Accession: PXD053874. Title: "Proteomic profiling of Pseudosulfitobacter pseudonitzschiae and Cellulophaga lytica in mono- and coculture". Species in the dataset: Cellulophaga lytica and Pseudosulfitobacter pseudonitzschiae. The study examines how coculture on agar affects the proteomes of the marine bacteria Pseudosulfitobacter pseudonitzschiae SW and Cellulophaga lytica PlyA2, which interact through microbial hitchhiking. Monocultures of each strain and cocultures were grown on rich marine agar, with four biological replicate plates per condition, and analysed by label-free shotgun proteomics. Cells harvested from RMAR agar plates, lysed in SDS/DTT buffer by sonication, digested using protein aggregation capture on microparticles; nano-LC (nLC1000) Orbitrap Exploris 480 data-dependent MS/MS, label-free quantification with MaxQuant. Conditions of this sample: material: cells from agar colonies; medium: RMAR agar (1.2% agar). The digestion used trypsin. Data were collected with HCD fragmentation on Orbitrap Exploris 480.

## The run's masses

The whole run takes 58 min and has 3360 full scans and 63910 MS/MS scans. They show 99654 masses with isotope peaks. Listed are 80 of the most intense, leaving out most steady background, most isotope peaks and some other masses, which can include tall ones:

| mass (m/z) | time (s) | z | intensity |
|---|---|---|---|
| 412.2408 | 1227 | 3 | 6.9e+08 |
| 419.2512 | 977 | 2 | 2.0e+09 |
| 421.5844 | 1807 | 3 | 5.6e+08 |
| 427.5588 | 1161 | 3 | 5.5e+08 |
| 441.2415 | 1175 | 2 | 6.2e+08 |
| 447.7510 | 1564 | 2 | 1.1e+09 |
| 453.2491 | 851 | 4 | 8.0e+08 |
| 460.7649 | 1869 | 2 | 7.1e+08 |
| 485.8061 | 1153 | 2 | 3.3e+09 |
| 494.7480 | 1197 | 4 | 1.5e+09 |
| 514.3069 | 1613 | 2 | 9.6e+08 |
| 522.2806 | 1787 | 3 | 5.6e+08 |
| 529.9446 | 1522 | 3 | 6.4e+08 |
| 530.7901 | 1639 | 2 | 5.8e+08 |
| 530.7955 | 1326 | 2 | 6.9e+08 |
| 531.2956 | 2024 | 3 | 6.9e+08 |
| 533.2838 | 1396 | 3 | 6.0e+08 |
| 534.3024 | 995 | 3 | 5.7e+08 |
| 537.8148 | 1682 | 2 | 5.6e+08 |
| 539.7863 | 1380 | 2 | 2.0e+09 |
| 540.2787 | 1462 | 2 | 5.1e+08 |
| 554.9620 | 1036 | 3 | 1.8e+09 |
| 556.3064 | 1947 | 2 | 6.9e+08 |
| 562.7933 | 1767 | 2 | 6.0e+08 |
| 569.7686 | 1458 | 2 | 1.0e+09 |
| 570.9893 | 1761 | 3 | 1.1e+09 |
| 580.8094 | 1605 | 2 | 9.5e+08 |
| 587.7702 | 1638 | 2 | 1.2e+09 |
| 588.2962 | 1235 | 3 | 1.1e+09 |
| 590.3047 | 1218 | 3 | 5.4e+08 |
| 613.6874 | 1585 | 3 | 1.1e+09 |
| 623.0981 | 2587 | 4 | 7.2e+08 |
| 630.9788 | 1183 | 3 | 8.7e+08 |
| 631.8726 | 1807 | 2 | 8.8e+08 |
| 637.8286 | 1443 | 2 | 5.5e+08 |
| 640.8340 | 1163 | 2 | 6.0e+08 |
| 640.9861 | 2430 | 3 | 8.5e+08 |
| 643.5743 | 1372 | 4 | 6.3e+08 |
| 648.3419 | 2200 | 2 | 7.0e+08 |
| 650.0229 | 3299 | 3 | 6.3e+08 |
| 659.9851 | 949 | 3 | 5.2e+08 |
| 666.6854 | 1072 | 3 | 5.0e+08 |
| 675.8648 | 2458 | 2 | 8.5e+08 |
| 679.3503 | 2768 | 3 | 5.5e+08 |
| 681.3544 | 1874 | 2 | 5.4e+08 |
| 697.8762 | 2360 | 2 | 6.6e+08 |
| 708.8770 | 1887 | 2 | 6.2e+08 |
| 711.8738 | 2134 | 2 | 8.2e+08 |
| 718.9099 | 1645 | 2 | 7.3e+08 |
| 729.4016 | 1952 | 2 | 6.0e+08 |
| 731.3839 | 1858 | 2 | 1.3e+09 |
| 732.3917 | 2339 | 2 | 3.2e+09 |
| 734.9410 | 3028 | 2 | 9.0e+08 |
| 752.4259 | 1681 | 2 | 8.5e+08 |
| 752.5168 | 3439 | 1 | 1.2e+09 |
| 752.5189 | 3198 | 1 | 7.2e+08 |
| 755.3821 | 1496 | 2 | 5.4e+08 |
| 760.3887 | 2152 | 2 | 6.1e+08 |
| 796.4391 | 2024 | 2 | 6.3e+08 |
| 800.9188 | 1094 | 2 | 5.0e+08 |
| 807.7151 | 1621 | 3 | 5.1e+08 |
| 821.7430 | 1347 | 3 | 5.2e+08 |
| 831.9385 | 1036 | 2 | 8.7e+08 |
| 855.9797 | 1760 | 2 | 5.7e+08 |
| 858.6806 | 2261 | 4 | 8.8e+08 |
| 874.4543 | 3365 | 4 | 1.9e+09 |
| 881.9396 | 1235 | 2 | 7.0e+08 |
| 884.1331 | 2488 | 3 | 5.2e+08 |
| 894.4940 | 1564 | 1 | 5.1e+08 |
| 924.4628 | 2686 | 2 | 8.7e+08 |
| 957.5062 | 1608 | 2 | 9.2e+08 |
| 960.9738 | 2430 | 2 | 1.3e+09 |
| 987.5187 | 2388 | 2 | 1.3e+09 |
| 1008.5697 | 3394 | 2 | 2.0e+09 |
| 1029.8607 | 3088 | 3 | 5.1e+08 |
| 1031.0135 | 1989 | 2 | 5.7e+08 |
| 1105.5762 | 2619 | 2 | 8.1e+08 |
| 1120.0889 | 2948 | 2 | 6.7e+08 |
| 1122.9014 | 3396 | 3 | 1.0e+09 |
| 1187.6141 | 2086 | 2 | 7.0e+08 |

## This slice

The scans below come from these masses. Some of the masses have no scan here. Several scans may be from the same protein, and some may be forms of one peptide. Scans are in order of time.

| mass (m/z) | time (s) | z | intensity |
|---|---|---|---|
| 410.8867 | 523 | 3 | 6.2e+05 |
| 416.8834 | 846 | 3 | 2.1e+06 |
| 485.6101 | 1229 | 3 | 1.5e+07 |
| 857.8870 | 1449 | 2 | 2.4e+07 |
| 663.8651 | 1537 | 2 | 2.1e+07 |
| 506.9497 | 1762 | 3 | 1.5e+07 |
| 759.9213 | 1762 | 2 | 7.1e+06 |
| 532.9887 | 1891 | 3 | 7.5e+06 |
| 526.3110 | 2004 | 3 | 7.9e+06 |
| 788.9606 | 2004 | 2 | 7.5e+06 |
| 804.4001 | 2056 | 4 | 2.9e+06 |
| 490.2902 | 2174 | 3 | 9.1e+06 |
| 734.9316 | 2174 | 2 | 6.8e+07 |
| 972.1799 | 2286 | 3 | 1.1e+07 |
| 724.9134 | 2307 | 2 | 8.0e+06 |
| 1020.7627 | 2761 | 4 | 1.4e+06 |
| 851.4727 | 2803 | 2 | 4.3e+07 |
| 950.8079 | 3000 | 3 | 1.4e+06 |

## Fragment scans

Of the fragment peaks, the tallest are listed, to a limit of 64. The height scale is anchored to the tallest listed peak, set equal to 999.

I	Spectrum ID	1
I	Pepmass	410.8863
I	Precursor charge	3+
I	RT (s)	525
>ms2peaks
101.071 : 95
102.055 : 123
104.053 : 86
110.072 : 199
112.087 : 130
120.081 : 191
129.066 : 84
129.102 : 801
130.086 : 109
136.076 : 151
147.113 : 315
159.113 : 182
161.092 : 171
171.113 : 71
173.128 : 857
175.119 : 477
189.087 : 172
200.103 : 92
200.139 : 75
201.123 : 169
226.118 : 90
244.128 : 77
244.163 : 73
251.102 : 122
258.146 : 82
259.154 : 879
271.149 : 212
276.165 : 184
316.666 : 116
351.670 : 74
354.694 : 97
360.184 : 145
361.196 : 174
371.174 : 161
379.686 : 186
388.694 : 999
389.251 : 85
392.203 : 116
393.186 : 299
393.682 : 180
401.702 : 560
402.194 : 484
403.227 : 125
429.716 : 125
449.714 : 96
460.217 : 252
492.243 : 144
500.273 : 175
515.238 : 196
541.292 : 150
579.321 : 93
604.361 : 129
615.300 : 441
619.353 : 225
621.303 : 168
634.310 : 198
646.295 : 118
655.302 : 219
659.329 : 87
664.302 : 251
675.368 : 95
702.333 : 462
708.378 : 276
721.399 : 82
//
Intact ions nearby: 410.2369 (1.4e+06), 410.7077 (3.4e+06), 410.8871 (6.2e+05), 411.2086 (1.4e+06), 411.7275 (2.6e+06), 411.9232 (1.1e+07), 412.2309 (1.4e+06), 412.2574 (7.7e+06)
Fragment assignments: nothing assigned
Best match: unknown

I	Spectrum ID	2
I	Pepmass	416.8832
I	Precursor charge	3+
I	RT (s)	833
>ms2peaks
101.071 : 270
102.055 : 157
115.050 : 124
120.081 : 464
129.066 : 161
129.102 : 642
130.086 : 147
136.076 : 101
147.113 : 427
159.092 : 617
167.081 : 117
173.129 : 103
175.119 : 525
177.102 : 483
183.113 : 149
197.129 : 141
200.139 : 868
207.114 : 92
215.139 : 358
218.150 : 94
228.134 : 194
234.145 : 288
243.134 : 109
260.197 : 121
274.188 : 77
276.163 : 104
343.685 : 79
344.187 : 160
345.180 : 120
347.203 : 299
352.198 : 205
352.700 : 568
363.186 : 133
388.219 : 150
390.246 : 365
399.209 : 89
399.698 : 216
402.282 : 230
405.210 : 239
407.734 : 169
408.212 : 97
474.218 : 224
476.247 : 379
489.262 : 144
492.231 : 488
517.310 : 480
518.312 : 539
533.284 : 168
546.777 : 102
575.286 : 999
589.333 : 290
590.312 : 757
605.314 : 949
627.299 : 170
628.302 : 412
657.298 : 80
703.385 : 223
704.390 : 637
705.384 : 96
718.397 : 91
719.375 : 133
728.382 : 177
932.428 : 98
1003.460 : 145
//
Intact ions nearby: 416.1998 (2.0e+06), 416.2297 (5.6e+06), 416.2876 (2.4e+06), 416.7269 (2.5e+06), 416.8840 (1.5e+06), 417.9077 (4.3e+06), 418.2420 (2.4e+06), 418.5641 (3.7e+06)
Fragment assignments: 147.113 is y1 +K, 218.150 is y2 +A, 183.113 is y3^2 +F, 489.262 is y8^2, 546.777 is y9^2 +D, 575.286 is y10^2 +G, 130.086 is y1-17, 200.139 is y2-18, 476.247 is y4-17, 129.102 is a2, 101.071 is imm(Q), 120.081 is imm(F)
Best match: VGDNVRDQFAK 95%
From: DUF4837 domain-containing protein (Celly_1342, F0RHC8)

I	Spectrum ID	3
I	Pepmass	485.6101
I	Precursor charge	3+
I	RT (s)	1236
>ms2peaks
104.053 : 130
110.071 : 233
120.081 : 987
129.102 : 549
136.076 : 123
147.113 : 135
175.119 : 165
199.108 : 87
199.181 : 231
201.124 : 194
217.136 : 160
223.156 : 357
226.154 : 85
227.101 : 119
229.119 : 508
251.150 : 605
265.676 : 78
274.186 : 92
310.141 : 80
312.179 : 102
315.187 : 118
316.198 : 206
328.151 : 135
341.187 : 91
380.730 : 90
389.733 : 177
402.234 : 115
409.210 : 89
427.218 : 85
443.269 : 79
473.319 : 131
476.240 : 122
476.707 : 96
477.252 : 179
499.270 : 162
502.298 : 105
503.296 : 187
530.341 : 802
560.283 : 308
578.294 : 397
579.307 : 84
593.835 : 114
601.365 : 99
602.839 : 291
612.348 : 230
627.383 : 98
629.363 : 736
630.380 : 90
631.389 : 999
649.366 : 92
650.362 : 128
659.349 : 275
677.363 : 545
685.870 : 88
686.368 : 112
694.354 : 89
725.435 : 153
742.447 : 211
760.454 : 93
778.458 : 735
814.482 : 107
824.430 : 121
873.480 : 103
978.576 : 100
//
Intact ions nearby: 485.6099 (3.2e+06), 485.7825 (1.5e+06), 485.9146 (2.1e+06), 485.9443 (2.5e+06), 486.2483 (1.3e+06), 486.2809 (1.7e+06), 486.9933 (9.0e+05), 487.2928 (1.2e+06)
Fragment assignments: 147.113 is y1 +K, 473.319 is y4 +AVR, 530.341 is y5 +G, 265.676 is y5^2, 631.389 is y6 +T, 316.198 is y6^2, 778.458 is y7 +F, 389.733 is y7^2, 978.576 is y9 +TV, 602.839 is y11^2 +PE, 251.150 is b2 +HL, 578.294 is b5 +PET, 677.363 is b6 +V, 824.430 is b7 +F, 129.102 is y1-18, 760.454 is y7-18, 380.730 is y7-18^2, 593.835 is y11-18^2, 560.283 is b5-18, 659.349 is b6-18, 223.156 is a2, 649.366 is a6, 199.108 is int(PE-28), 201.124 is int(TV), 227.101 is int(PE), 310.141 is int(PET-18), 328.151 is int(PET), 427.218 is int(PETV), 110.071 is imm(H), 120.081 is imm(F)
Best match: HLPETVFTGAVRK 99%
From: DUF4837 domain-containing protein (Celly_1342, F0RHC8)

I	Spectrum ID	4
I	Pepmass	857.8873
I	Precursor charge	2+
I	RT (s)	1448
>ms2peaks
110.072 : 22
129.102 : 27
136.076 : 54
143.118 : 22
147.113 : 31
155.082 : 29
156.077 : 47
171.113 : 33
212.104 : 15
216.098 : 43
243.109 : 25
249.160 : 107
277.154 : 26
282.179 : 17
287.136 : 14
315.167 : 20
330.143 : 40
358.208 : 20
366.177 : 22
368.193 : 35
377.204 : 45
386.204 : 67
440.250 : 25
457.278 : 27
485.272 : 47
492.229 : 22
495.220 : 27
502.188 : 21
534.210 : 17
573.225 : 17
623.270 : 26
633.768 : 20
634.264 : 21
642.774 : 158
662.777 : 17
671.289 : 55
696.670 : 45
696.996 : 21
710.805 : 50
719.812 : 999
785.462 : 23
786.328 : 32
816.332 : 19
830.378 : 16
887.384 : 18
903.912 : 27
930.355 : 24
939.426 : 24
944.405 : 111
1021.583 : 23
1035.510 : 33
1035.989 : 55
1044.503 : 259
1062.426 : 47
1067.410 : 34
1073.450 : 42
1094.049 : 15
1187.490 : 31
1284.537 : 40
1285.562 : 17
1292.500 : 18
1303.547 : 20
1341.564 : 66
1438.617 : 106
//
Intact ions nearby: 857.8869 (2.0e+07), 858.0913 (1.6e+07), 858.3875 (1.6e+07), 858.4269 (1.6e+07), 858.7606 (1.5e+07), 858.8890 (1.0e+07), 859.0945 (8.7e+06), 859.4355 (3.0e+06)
Fragment assignments: 147.113 is y1 +K, 377.204 is y3 +TE, 492.229 is y4 +D, 623.270 is y5 +M, 786.328 is y6 +Y, 887.384 is y7 +T, 944.405 is y8 +G, 1073.450 is y9 +E, 1187.490 is y10 +N, 1284.537 is y11 +P, 642.774 is y11^2, 1341.564 is y12 +G, 671.289 is y12^2, 1438.617 is y13 +P, 719.812 is y13^2, 277.154 is b2 +YI, 129.102 is y1-18, 633.768 is y11-18^2, 634.264 is y11-17^2, 662.777 is y12-17^2, 710.805 is y13-18^2, 249.160 is a2, 155.082 is int(PG), 212.104 is int(PN), 366.177 is int(PGPN), 495.220 is int(PGPNE), 136.076 is imm(Y)
Best match: YIPGPNEGTYMDTEK 99%
From: DUF4837 domain-containing protein (Celly_1342, F0RHC8)

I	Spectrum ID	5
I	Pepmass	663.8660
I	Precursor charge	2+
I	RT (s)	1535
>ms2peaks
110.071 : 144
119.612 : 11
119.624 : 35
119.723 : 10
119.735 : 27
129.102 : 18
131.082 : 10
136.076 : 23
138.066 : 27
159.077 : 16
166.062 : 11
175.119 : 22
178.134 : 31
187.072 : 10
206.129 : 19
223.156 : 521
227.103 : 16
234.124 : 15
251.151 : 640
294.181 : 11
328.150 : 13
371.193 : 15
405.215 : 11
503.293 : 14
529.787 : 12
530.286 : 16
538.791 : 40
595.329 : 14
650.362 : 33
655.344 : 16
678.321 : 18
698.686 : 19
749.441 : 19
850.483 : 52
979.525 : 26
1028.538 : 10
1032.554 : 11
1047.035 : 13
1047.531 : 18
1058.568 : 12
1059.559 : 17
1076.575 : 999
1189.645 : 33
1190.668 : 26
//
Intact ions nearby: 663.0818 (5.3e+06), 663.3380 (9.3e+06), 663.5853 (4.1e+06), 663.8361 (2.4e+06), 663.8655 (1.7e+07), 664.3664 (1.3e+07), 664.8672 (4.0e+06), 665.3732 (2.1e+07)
Relative to scan 3, the neutral mass is about 128.09 Da lighter. Recurring here: that scan's b2. Moved by the same mass, divided by the ion's charge: that scan's y6 to 503.293 (y5 here), y7 to 650.362 (y6 here), y9 to 850.483 (y8 here), y11^2 to 538.791 (y10^2 here).
Fragment assignments: 175.119 is y1 +R, 503.293 is y5, 650.362 is y6 +F, 850.483 is y8 +TV, 979.525 is y9 +E, 1076.575 is y10 +P, 538.791 is y10^2, 595.329 is y11^2 +L, 251.151 is b2 +HL, 1058.568 is y10-18, 1059.559 is y10-17, 529.787 is y10-18^2, 223.156 is a2, 655.344 is precursor-17^2, 131.082 is int(TG-28), 159.077 is int(TG), 227.103 is int(PE), 328.150 is int(PET), 405.215 is int(VFTG), 110.071 is imm(H)
Best match: HLPETVFTGAVR 99%
From: DUF4837 domain-containing protein (Celly_1342, F0RHC8)

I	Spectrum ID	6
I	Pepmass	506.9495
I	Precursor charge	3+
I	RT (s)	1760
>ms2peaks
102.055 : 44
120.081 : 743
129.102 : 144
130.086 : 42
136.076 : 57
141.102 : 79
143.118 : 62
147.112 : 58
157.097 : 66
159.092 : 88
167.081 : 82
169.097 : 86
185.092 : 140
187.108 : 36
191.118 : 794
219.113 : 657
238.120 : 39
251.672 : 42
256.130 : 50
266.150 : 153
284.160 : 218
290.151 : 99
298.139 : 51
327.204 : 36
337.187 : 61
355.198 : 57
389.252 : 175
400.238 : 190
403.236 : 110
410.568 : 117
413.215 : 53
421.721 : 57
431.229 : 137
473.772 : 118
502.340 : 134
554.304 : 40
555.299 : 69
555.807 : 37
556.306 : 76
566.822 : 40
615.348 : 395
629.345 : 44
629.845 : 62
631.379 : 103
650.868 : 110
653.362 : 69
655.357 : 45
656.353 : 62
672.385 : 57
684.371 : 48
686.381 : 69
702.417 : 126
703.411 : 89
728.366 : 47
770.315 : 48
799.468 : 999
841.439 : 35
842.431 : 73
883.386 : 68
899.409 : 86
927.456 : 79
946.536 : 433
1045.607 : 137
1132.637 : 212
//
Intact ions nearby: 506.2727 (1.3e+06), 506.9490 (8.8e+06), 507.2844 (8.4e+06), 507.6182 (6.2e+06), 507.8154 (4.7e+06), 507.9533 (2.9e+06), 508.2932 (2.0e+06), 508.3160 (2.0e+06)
Fragment assignments: 147.112 is y1 +K, 389.252 is y4 +GGK, 502.340 is y5 +I, 251.672 is y5^2, 631.379 is y6 +E, 702.417 is y7 +A, 799.468 is y8 +P, 400.238 is y8^2, 946.536 is y9 +F, 473.772 is y9^2, 1045.607 is y10 +V, 1132.637 is y11 +S, 566.822 is y11^2, 615.348 is y12^2 +P, 410.568 is y12^3, 650.868 is y13^2 +A, 219.113 is b2 +AF, 290.151 is b3 +A, 129.102 is y1-18, 130.086 is y1-17, 555.299 is b6-18, 191.118 is a2, 141.102 is int(AP-28), 157.097 is int(PS-28), 167.081 is int(PS-18), 169.097 is int(AP), 185.092 is int(PS), 187.108 is int(SV), 238.120 is int(APS-18), 256.130 is int(APS), 266.150 is int(PSV-18), 284.160 is int(PSV), 298.139 is int(PAE), 355.198 is int(APSV), 431.229 is int(PSVF), 102.055 is imm(E), 120.081 is imm(F)
Best match: AFAPSVFPAEIGGKK 99%
From: DUF4837 domain-containing protein (Celly_1342, F0RHC8)

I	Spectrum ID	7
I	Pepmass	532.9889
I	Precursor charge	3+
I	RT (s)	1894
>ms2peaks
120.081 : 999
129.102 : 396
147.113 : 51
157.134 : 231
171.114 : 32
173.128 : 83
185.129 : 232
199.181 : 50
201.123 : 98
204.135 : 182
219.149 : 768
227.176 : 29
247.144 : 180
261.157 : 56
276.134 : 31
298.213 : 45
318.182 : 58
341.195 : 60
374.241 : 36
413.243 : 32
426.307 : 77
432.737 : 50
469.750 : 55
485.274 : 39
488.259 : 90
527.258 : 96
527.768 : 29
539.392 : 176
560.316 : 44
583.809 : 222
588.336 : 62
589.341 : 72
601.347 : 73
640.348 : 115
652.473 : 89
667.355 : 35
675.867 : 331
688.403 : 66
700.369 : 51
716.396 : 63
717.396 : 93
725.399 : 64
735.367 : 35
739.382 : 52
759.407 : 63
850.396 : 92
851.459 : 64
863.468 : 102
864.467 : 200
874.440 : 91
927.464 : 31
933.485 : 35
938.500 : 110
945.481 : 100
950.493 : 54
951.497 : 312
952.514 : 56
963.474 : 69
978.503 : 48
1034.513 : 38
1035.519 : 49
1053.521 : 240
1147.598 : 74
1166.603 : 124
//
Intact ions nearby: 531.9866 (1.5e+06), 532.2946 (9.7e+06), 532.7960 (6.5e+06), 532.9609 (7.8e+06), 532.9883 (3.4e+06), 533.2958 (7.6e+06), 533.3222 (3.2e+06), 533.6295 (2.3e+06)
Fragment assignments: 147.113 is y1 +K, 204.135 is y2 +G, 341.195 is y3 +H, 488.259 is y4 +F, 601.347 is y5 +I, 759.407 is y7 +GT, 874.440 is y8 +D, 945.481 is y9 +A, 426.307 is b4, 539.392 is b5 +L, 652.473 is b6 +L, 129.102 is y1-18, 927.464 is y9-18, 688.403 is b13-18^2, 298.213 is int(ALI), 120.081 is imm(F)
Best match: KALILLADGTIFHGK 99%
From: Carbamoyl phosphate synthase small chain (carA, F0RF20)
Further peaks fit a co-eluting peptide: ISFQDVLNK, charge 2, m/z 532.29; its peaks: 201.123 is b2, 261.157 is y2, 374.241 is y3, 588.336 is y5, 716.396 is y6, 863.468 is y7, 950.493 is y8

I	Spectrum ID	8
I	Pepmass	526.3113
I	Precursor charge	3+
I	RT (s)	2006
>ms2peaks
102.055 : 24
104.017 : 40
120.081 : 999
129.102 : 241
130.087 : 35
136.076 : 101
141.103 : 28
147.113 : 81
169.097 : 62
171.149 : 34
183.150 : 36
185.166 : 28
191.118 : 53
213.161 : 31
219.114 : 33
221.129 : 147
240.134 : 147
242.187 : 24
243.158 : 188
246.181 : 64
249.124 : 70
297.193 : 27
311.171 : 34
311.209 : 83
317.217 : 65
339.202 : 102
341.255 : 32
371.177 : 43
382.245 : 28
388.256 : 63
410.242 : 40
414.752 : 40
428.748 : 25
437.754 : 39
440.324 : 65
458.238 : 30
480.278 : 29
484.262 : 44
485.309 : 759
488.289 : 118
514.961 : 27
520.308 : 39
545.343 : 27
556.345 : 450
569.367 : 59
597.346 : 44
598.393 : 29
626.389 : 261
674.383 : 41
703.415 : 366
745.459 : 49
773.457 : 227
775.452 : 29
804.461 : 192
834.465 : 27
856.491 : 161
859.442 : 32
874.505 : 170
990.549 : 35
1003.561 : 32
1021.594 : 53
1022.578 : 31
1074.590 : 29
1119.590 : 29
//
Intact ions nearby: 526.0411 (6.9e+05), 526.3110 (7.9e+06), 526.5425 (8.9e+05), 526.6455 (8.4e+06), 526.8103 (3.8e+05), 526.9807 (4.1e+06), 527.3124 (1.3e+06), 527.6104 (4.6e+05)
Fragment assignments: 147.113 is y1 +K, 246.181 is y2 +V, 317.217 is y3 +A, 388.256 is y4 +A, 485.309 is y5 +P, 243.158 is y5^2, 556.345 is y6 +A, 703.415 is y7 +F, 804.461 is y8 +T, 242.187 is b2 +KL, 341.255 is b3 +V, 440.324 is b4 +V, 569.367 is b5 +E, 626.389 is b6 +G, 773.457 is b7 +F, 874.505 is b8 +T, 437.754 is b8^2, 129.102 is y1-18, 130.087 is y1-17, 990.549 is y10-18, 1119.590 is y11-18, 856.491 is b8-18, 428.748 is b8-18^2, 1003.561 is b9-18, 598.393 is a6, 745.459 is a7, 520.308 is precursor-18^3, 141.103 is int(AP-28), 169.097 is int(AP), 185.166 is int(LV-28), 191.118 is int(FA-28), 213.161 is int(LV), 219.114 is int(FA), 221.129 is int(FT-28), 240.134 is int(APA), 249.124 is int(FT), 311.171 is int(APAA), 339.202 is int(PAAV), 102.055 is imm(E), 120.081 is imm(F)
Best match: KLVVEGFTFAPAAVK 99%
From: DUF4837 domain-containing protein (Celly_1342, F0RHC8)

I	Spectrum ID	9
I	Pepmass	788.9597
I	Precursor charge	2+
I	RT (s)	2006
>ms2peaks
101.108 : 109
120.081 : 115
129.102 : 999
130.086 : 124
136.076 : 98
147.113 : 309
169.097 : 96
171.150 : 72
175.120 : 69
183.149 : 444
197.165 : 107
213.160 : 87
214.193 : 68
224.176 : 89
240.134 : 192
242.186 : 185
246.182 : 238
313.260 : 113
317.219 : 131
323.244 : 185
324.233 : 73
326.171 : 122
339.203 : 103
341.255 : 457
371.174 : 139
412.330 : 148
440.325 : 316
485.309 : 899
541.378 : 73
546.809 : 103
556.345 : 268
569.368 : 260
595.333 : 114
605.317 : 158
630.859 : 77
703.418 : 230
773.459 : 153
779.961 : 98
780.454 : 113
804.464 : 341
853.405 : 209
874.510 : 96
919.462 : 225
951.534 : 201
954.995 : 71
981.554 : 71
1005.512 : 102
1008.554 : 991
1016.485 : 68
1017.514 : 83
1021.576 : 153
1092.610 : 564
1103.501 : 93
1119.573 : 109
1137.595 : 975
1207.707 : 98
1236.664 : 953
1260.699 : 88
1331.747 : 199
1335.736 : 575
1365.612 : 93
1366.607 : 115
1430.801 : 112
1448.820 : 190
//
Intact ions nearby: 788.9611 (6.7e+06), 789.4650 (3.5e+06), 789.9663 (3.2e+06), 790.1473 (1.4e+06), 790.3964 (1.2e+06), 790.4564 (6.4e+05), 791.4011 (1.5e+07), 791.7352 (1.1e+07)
The same neutral mass as scan 8, in a different charge state and at about the same time. Shared peaks include scan 8's b8, y1, y2, y3, y5, y6, y7 and y8.
Fragment assignments: 147.113 is y1 +K, 246.182 is y2 +V, 317.219 is y3 +A, 485.309 is y5 +PA, 556.345 is y6 +A, 703.418 is y7 +F, 804.464 is y8 +T, 951.534 is y9 +F, 1008.554 is y10 +G, 1137.595 is y11 +E, 1236.664 is y12 +V, 1335.736 is y13 +V, 1448.820 is y14 +L, 242.186 is b2 +KL, 341.255 is b3 +V, 440.325 is b4 +V, 569.368 is b5 +E, 773.459 is b7 +GF, 874.510 is b8 +T, 1021.576 is b9 +F, 1092.610 is b10 +A, 546.809 is b10^2, 595.333 is b11^2 +P, 1260.699 is b12 +A, 630.859 is b12^2, 1331.747 is b13 +A, 1430.801 is b14 +V, 129.102 is y1-18, 130.086 is y1-17, 1119.573 is y11-18, 224.176 is b2-18, 323.244 is b3-18, 324.233 is b3-17, 101.108 is a1, 214.193 is a2, 313.260 is a3, 412.330 is a4, 779.961 is precursor-18^2, 780.454 is precursor-17^2, 169.097 is int(AP), 213.160 is int(LV), 240.134 is int(APA), 339.203 is int(PAAV), 120.081 is imm(F)
Best match: KLVVEGFTFAPAAVK 99%
From: DUF4837 domain-containing protein (Celly_1342, F0RHC8)

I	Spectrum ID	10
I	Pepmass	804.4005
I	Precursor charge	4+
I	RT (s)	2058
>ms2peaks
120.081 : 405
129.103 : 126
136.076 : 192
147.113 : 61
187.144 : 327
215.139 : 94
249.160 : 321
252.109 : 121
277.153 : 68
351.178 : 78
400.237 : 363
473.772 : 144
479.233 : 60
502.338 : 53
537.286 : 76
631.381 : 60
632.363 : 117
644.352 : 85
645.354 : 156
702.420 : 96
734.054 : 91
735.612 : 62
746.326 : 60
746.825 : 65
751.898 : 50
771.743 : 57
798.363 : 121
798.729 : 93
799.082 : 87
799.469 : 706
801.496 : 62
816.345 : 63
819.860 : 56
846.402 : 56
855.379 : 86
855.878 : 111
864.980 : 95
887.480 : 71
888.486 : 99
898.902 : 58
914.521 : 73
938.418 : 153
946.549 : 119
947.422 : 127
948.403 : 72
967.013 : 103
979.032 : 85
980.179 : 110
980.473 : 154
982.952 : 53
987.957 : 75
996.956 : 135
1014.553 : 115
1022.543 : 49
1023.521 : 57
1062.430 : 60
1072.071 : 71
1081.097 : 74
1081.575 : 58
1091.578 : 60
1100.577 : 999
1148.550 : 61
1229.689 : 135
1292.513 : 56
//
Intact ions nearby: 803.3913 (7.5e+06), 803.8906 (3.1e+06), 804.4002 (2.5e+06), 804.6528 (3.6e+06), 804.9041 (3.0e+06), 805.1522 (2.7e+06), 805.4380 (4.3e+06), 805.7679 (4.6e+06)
Against scan 6, the neutral mass is about 1695.75 Da heavier. Shared peaks include that scan's y1, y5, y6, y7, y8, y8^2, y9 and y9^2.
Fragment assignments: 147.113 is y1 +K, 502.338 is y5, 631.381 is y6 +E, 702.420 is y7 +A, 799.469 is y8 +P, 400.237 is y8^2, 946.549 is y9 +F, 473.772 is y9^2, 1229.689 is y12 +PSV, 888.486 is y17^2, 277.153 is b2 +YI, 129.103 is y1-18, 249.160 is a2, 120.081 is imm(F), 136.076 is imm(Y)
Best match: YIPGPNEGTYMDTEKAFAPSVFPAEIGGKK 90%
From: DUF4837 domain-containing protein (Celly_1342, F0RHC8)

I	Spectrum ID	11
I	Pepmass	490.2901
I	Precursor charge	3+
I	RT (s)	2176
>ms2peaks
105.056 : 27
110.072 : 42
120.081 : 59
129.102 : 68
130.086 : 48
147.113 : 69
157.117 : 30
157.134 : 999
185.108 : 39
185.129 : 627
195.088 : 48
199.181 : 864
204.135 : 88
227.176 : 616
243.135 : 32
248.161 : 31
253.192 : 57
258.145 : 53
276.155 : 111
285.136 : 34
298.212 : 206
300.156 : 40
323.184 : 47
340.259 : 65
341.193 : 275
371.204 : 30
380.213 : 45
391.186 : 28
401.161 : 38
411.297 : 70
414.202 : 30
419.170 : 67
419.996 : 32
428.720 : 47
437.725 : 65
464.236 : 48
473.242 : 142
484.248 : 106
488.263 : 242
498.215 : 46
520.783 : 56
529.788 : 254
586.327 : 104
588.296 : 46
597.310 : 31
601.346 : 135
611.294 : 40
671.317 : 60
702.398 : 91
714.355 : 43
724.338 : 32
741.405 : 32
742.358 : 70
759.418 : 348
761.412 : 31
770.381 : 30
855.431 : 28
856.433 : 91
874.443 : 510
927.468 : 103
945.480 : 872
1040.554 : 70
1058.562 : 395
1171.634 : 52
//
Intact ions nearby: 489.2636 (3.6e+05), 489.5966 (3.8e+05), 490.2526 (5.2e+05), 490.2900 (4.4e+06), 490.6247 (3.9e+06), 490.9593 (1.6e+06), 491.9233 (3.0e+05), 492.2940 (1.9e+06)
Relative to scan 7, the neutral mass is about 128.10 Da lighter. Shared peaks include that scan's y1, y2, y3, y4, y5, y7, y8 and y9. Moved by the same mass: scan 7's b4 to 298.212 (b3 here), b5 to 411.297 (b4 here).
Fragment assignments: 147.113 is y1 +K, 204.135 is y2 +G, 341.193 is y3 +H, 488.263 is y4 +F, 601.346 is y5 +I, 702.398 is y6 +T, 759.418 is y7 +G, 380.213 is y7^2, 874.443 is y8 +D, 437.725 is y8^2, 945.480 is y9 +A, 473.242 is y9^2, 1058.562 is y10 +L, 529.788 is y10^2, 1171.634 is y11 +L, 586.327 is y11^2, 185.129 is b2 +AL, 298.212 is b3 +I, 411.297 is b4 +L, 129.102 is y1-18, 130.086 is y1-17, 323.184 is y3-18, 741.405 is y7-18, 371.204 is y7-18^2, 856.433 is y8-18, 428.720 is y8-18^2, 927.468 is y9-18, 464.236 is y9-18^2, 1040.554 is y10-18, 520.783 is y10-18^2, 157.134 is a2, 195.088 is int(HG), 199.181 is int(LI-28), 227.176 is int(LI), 285.136 is int(FH), 300.156 is int(LAD), 340.259 is int(LIL), 110.072 is imm(H), 120.081 is imm(F)
Best match: ALILLADGTIFHGK 99%
From: Carbamoyl phosphate synthase small chain (carA, F0RF20)

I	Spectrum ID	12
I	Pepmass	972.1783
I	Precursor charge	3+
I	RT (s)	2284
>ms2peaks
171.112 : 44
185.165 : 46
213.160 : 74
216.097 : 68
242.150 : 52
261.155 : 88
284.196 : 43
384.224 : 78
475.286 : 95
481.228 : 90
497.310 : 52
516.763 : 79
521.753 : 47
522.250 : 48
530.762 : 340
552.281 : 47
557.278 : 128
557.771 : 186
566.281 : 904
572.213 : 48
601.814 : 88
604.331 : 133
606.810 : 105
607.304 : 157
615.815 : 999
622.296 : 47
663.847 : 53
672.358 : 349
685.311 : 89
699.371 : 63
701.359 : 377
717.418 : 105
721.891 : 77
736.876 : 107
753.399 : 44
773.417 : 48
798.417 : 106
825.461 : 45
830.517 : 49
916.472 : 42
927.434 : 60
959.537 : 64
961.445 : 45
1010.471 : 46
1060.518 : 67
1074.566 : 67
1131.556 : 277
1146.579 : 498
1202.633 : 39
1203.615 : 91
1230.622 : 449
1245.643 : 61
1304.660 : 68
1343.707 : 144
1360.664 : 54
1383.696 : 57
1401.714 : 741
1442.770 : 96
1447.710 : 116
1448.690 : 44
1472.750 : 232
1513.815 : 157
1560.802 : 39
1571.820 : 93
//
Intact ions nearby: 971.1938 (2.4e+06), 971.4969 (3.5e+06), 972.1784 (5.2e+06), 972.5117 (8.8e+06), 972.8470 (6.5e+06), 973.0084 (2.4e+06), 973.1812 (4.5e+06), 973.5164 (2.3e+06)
Fragment assignments: 261.155 is y2 +NK, 475.286 is y4 +TI, 604.331 is y5 +E, 717.418 is y6 +I, 959.537 is y8 +EL, 1074.566 is y9 +N(+0.98), 1203.615 is y10 +E, 1304.660 is y11 +T, 1401.714 is y12 +P, 701.359 is y12^2, 1472.750 is y13 +A, 736.876 is y13^2, 1571.820 is y14 +V, 216.097 is b2 +NT, 622.296 is b5 +YSR, 961.445 is b8 +PQN, 481.228 is b8^2, 1060.518 is b9 +V, 530.762 is b9^2, 1131.556 is b10 +A, 566.281 is b10^2, 1230.622 is b11 +V, 615.815 is b11^2, 1343.707 is b12 +I, 672.358 is b12^2, 1442.770 is b13 +V, 721.891 is b13^2, 1513.815 is b14 +A, 1383.696 is y12-18, 521.753 is b9-18^2, 522.250 is b9-17^2, 557.278 is b10-18^2, 557.771 is b10-17^2, 606.810 is b11-18^2, 607.304 is b11-17^2, 663.847 is b12-17^2, 1202.633 is a11, 171.112 is int(VA), 185.165 is int(VI-28), 213.160 is int(VI), 284.196 is int(AVI), 384.224 is int(NVAV)
Best match: NTYSRPQNVAVIVAPTEN(+0.98)ELIETINK 98%
From: DUF4837 domain-containing protein (Celly_1342, F0RHC8)

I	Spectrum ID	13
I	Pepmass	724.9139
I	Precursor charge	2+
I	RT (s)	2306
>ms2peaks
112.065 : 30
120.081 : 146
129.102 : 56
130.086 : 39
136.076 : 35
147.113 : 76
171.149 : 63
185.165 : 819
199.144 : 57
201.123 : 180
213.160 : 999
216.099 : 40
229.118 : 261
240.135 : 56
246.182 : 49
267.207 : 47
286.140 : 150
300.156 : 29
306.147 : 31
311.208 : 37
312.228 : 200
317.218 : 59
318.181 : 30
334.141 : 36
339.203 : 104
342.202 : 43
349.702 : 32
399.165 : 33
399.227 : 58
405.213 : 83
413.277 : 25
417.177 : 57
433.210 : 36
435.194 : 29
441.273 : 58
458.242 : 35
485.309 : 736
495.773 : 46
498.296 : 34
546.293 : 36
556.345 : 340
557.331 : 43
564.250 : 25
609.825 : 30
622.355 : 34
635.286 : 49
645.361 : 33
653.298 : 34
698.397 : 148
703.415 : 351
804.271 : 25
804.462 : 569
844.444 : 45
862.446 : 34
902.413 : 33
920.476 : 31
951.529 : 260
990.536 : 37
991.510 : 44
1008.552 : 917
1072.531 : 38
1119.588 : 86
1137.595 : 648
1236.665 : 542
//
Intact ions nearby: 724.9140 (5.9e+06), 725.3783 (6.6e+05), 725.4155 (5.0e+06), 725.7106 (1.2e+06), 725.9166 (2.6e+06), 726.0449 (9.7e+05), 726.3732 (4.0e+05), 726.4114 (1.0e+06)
Relative to scan 9, the neutral mass is about 128.09 Da lighter. Recurring here: that scan's y5, y6, y7, y8, y9, y10, y11 and y12. Shifted by that mass: scan 9's b3 to 213.160 (b2 here), b4 to 312.228 (b3 here), b5 to 441.273 (b4 here), b7 to 645.361 (b6 here).
Fragment assignments: 147.113 is y1 +K, 246.182 is y2 +V, 317.218 is y3 +A, 485.309 is y5 +PA, 556.345 is y6 +A, 703.415 is y7 +F, 804.462 is y8 +T, 951.529 is y9 +F, 1008.552 is y10 +G, 1137.595 is y11 +E, 1236.665 is y12 +V, 213.160 is b2 +LV, 312.228 is b3 +V, 441.273 is b4 +E, 498.296 is b5 +G, 645.361 is b6 +F, 129.102 is y1-18, 130.086 is y1-17, 990.536 is y10-18, 495.773 is y10-18^2, 1119.588 is y11-18, 609.825 is y12-18^2, 185.165 is a2, 413.277 is a4, 171.149 is int(VV-28), 199.144 is int(VV), 201.123 is int(VE-28), 229.118 is int(VE), 240.135 is int(APA), 286.140 is int(VEG), 306.147 is int(GFT), 334.141 is int(EGF), 339.203 is int(PAAV), 433.210 is int(VEGF), 120.081 is imm(F)
Best match: LVVEGFTFAPAAVK 99%
From: DUF4837 domain-containing protein (Celly_1342, F0RHC8)

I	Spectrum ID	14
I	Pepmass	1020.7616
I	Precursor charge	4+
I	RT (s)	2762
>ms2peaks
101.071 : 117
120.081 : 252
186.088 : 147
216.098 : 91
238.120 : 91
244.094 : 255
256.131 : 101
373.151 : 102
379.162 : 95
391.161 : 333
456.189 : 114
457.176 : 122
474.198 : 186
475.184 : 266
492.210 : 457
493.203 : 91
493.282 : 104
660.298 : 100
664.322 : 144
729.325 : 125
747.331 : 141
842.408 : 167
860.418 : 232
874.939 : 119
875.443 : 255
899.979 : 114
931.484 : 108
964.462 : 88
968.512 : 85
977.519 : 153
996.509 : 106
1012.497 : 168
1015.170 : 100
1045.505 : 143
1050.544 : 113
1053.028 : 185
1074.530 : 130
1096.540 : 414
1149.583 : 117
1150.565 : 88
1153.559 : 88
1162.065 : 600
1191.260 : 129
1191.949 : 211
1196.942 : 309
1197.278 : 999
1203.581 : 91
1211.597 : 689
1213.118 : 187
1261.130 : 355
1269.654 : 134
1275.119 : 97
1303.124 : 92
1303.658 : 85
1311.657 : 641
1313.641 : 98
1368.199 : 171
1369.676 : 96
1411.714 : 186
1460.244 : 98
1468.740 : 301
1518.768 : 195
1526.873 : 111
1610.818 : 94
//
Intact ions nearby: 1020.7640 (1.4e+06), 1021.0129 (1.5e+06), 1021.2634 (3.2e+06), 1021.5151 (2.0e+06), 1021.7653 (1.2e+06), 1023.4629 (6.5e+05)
Fragment assignments: 493.282 is y4, 977.519 is y8, 1149.583 is y10 +GD, 874.939 is y15^2, 931.484 is y16^2 +L, 1053.028 is y18^2 +NE, 1096.540 is y19^2 +S, 1162.065 is y20^2 +M, 1211.597 is y21^2 +V, 1261.130 is y22^2 +V, 1311.657 is y23^2 +T, 1368.199 is y24^2 +L, 1411.714 is y25^2 +S, 1468.740 is y26^2 +N, 1610.818 is y29^2 +GQV, 1196.942 is y33^3, 244.094 is b2 +QD, 391.161 is b3 +F, 492.210 is b4 +T, 660.298 is b6 +PA, 747.331 is b7 +S, 860.418 is b8 +I, 1045.505 is b10 +GQ, 1074.530 is y9-18, 1153.559 is y20-17^2, 373.151 is b3-18, 474.198 is b4-18, 475.184 is b4-17, 729.325 is b7-18, 842.408 is b8-18, 101.071 is a1, 216.098 is a2, 186.088 is int(GQ), 238.120 is int(PAS-18), 256.131 is int(PAS), 120.081 is imm(F), 1197.278 is y33^3 M+1
Best match: QDFTPASIGQVNSLTVVMSNELWEGKVGDNVRDQFAK 99%
From: DUF4837 domain-containing protein (Celly_1342, F0RHC8)

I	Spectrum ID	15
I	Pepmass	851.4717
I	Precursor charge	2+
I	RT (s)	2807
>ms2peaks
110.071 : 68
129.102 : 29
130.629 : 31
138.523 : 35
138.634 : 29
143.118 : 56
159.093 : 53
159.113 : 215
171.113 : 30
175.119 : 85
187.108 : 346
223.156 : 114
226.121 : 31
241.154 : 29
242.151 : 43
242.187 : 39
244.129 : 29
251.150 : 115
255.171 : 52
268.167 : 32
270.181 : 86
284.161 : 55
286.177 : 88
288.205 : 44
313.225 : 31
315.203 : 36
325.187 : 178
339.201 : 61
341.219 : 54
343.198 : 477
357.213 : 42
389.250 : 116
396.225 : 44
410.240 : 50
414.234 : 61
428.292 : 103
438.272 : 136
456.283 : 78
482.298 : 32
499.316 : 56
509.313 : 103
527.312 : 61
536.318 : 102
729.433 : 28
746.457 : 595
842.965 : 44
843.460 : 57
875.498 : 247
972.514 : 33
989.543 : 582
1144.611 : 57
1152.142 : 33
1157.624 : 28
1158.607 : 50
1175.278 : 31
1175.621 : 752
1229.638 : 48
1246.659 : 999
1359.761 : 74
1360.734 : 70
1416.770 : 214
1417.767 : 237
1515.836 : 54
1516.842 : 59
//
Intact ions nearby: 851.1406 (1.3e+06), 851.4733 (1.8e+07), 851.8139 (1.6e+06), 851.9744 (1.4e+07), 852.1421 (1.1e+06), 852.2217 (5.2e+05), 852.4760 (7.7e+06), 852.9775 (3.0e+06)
Fragment assignments: 175.119 is y1 +R, 288.205 is y2 +L, 389.250 is y3 +T, 536.318 is y4 +F, 746.457 is y6 +PI, 875.498 is y7 +E, 989.543 is y8 +N, 1175.621 is y9 +W, 1246.659 is y10 +A, 1359.761 is y11 +I, 1416.770 is y12 +G, 1515.836 is y13 +V, 187.108 is b2 +SV, 286.177 is b3 +V, 343.198 is b4 +G, 456.283 is b5 +I, 527.312 is b6 +A, 729.433 is y6-17, 972.514 is y8-17, 1157.624 is y9-18, 1158.607 is y9-17, 1229.638 is y10-17, 268.167 is b3-18, 325.187 is b4-18, 438.272 is b5-18, 509.313 is b6-18, 159.113 is a2, 315.203 is a4, 842.965 is precursor-17^2, 143.118 is int(GI-28), 171.113 is int(GI), 242.151 is int(GIA), 270.181 is int(VGI), 341.219 is int(VGIA), 159.093 is imm(W), 843.460 is precursor-17^2 M+1, 1417.767 is y12 M+1, 1516.842 is y13 M+1
Best match: SVVGIAWNEPIFTLR 99%
From: DUF4837 domain-containing protein (Celly_1342, F0RHC8)

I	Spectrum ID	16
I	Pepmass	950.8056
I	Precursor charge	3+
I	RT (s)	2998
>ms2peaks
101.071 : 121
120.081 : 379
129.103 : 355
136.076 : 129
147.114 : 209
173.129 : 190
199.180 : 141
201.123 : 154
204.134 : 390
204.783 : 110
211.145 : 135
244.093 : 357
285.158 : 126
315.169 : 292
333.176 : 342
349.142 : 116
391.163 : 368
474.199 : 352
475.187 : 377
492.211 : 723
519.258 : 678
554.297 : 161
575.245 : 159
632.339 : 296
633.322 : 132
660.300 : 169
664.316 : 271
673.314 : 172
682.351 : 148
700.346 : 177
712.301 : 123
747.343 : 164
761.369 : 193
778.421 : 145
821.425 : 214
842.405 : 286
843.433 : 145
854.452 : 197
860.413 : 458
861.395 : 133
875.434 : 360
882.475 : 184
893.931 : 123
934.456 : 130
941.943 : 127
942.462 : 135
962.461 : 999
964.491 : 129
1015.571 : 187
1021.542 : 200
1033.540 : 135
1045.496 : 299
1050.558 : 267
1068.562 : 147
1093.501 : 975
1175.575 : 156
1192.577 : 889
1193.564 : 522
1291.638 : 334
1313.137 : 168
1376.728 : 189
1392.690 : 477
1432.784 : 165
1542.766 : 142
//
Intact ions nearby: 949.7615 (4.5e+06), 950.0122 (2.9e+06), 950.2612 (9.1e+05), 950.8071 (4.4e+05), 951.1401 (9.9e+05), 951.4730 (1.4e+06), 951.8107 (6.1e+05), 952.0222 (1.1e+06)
Relative to scan 14, the neutral mass is about 1229.62 Da lighter. Recurring here: scan 14's b2, b3, b4, b6, b7, b8 and b10.
Fragment assignments: 147.114 is y1 +K, 204.134 is y2 +G, 333.176 is y3 +E, 519.258 is y4 +W, 632.339 is y5 +L, 875.434 is y7 +NE, 962.461 is y8 +S, 1093.501 is y9 +M, 1192.577 is y10 +V, 1291.638 is y11 +V, 1392.690 is y12 +T, 244.093 is b2 +QD, 391.163 is b3 +F, 492.211 is b4 +T, 660.300 is b6 +PA, 747.343 is b7 +S, 860.413 is b8 +I, 1045.496 is b10 +GQ, 129.103 is y1-18, 315.169 is y3-18, 474.199 is b4-18, 475.187 is b4-17, 842.405 is b8-18, 1542.766 is b15-17, 101.071 is a1, 173.129 is int(SI-28), 201.123 is int(SI), 285.158 is int(GQV), 554.297 is int(PASIGQ), 120.081 is imm(F)
Best match: QDFTPASIGQVNSLTVVMSNELWEGK 98%
From: DUF4837 domain-containing protein (Celly_1342, F0RHC8)

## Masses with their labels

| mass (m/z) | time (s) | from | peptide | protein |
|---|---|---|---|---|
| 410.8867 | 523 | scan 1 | unlabelled | - |
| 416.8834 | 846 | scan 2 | VGDNVRDQFAK | DUF4837 domain-containing protein (F0RHC8) |
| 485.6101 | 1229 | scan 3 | HLPETVFTGAVRK | DUF4837 domain-containing protein (F0RHC8) |
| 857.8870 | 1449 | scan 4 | YIPGPNEGTYMDTEK | DUF4837 domain-containing protein (F0RHC8) |
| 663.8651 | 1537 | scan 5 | HLPETVFTGAVR | DUF4837 domain-containing protein (F0RHC8) |
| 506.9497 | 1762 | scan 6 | AFAPSVFPAEIGGKK | DUF4837 domain-containing protein (F0RHC8) |
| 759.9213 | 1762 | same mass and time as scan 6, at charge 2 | AFAPSVFPAEIGGKK | DUF4837 domain-containing protein (F0RHC8) |
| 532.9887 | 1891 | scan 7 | KALILLADGTIFHGK | carA |
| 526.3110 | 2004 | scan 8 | KLVVEGFTFAPAAVK | DUF4837 domain-containing protein (F0RHC8) |
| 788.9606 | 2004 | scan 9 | KLVVEGFTFAPAAVK | DUF4837 domain-containing protein (F0RHC8) |
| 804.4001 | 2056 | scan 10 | YIPGPNEGTYMDTEKAFAPSVFPAEIGGKK | DUF4837 domain-containing protein (F0RHC8) |
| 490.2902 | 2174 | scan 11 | ALILLADGTIFHGK | carA |
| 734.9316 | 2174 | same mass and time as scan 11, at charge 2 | ALILLADGTIFHGK | carA |
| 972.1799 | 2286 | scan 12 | NTYSRPQNVAVIVAPTEN(+0.98)ELIETINK | DUF4837 domain-containing protein (F0RHC8) |
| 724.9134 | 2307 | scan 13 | LVVEGFTFAPAAVK | DUF4837 domain-containing protein (F0RHC8) |
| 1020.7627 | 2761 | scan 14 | QDFTPASIGQVNSLTVVMSNELWEGKVGDNVRDQFAK | DUF4837 domain-containing protein (F0RHC8) |
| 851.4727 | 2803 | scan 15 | SVVGIAWNEPIFTLR | DUF4837 domain-containing protein (F0RHC8) |
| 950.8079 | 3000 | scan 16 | QDFTPASIGQVNSLTVVMSNELWEGK | DUF4837 domain-containing protein (F0RHC8) |

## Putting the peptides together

- Scans 2, 3, 4, 5, 6, 8, 9, 10, 12, 13, 14, 15 and 16: 12 peptides of DUF4837 domain-containing protein (Celly_1342, F0RHC8). These scans cover residues 26-90, 111-136, 235-264 and 296-310 of its 333 residues.
- Scans 7 and 11: 2 peptides of Carbamoyl phosphate synthase small chain (carA, F0RF20). These scans cover residues 8-22 of its 370 residues.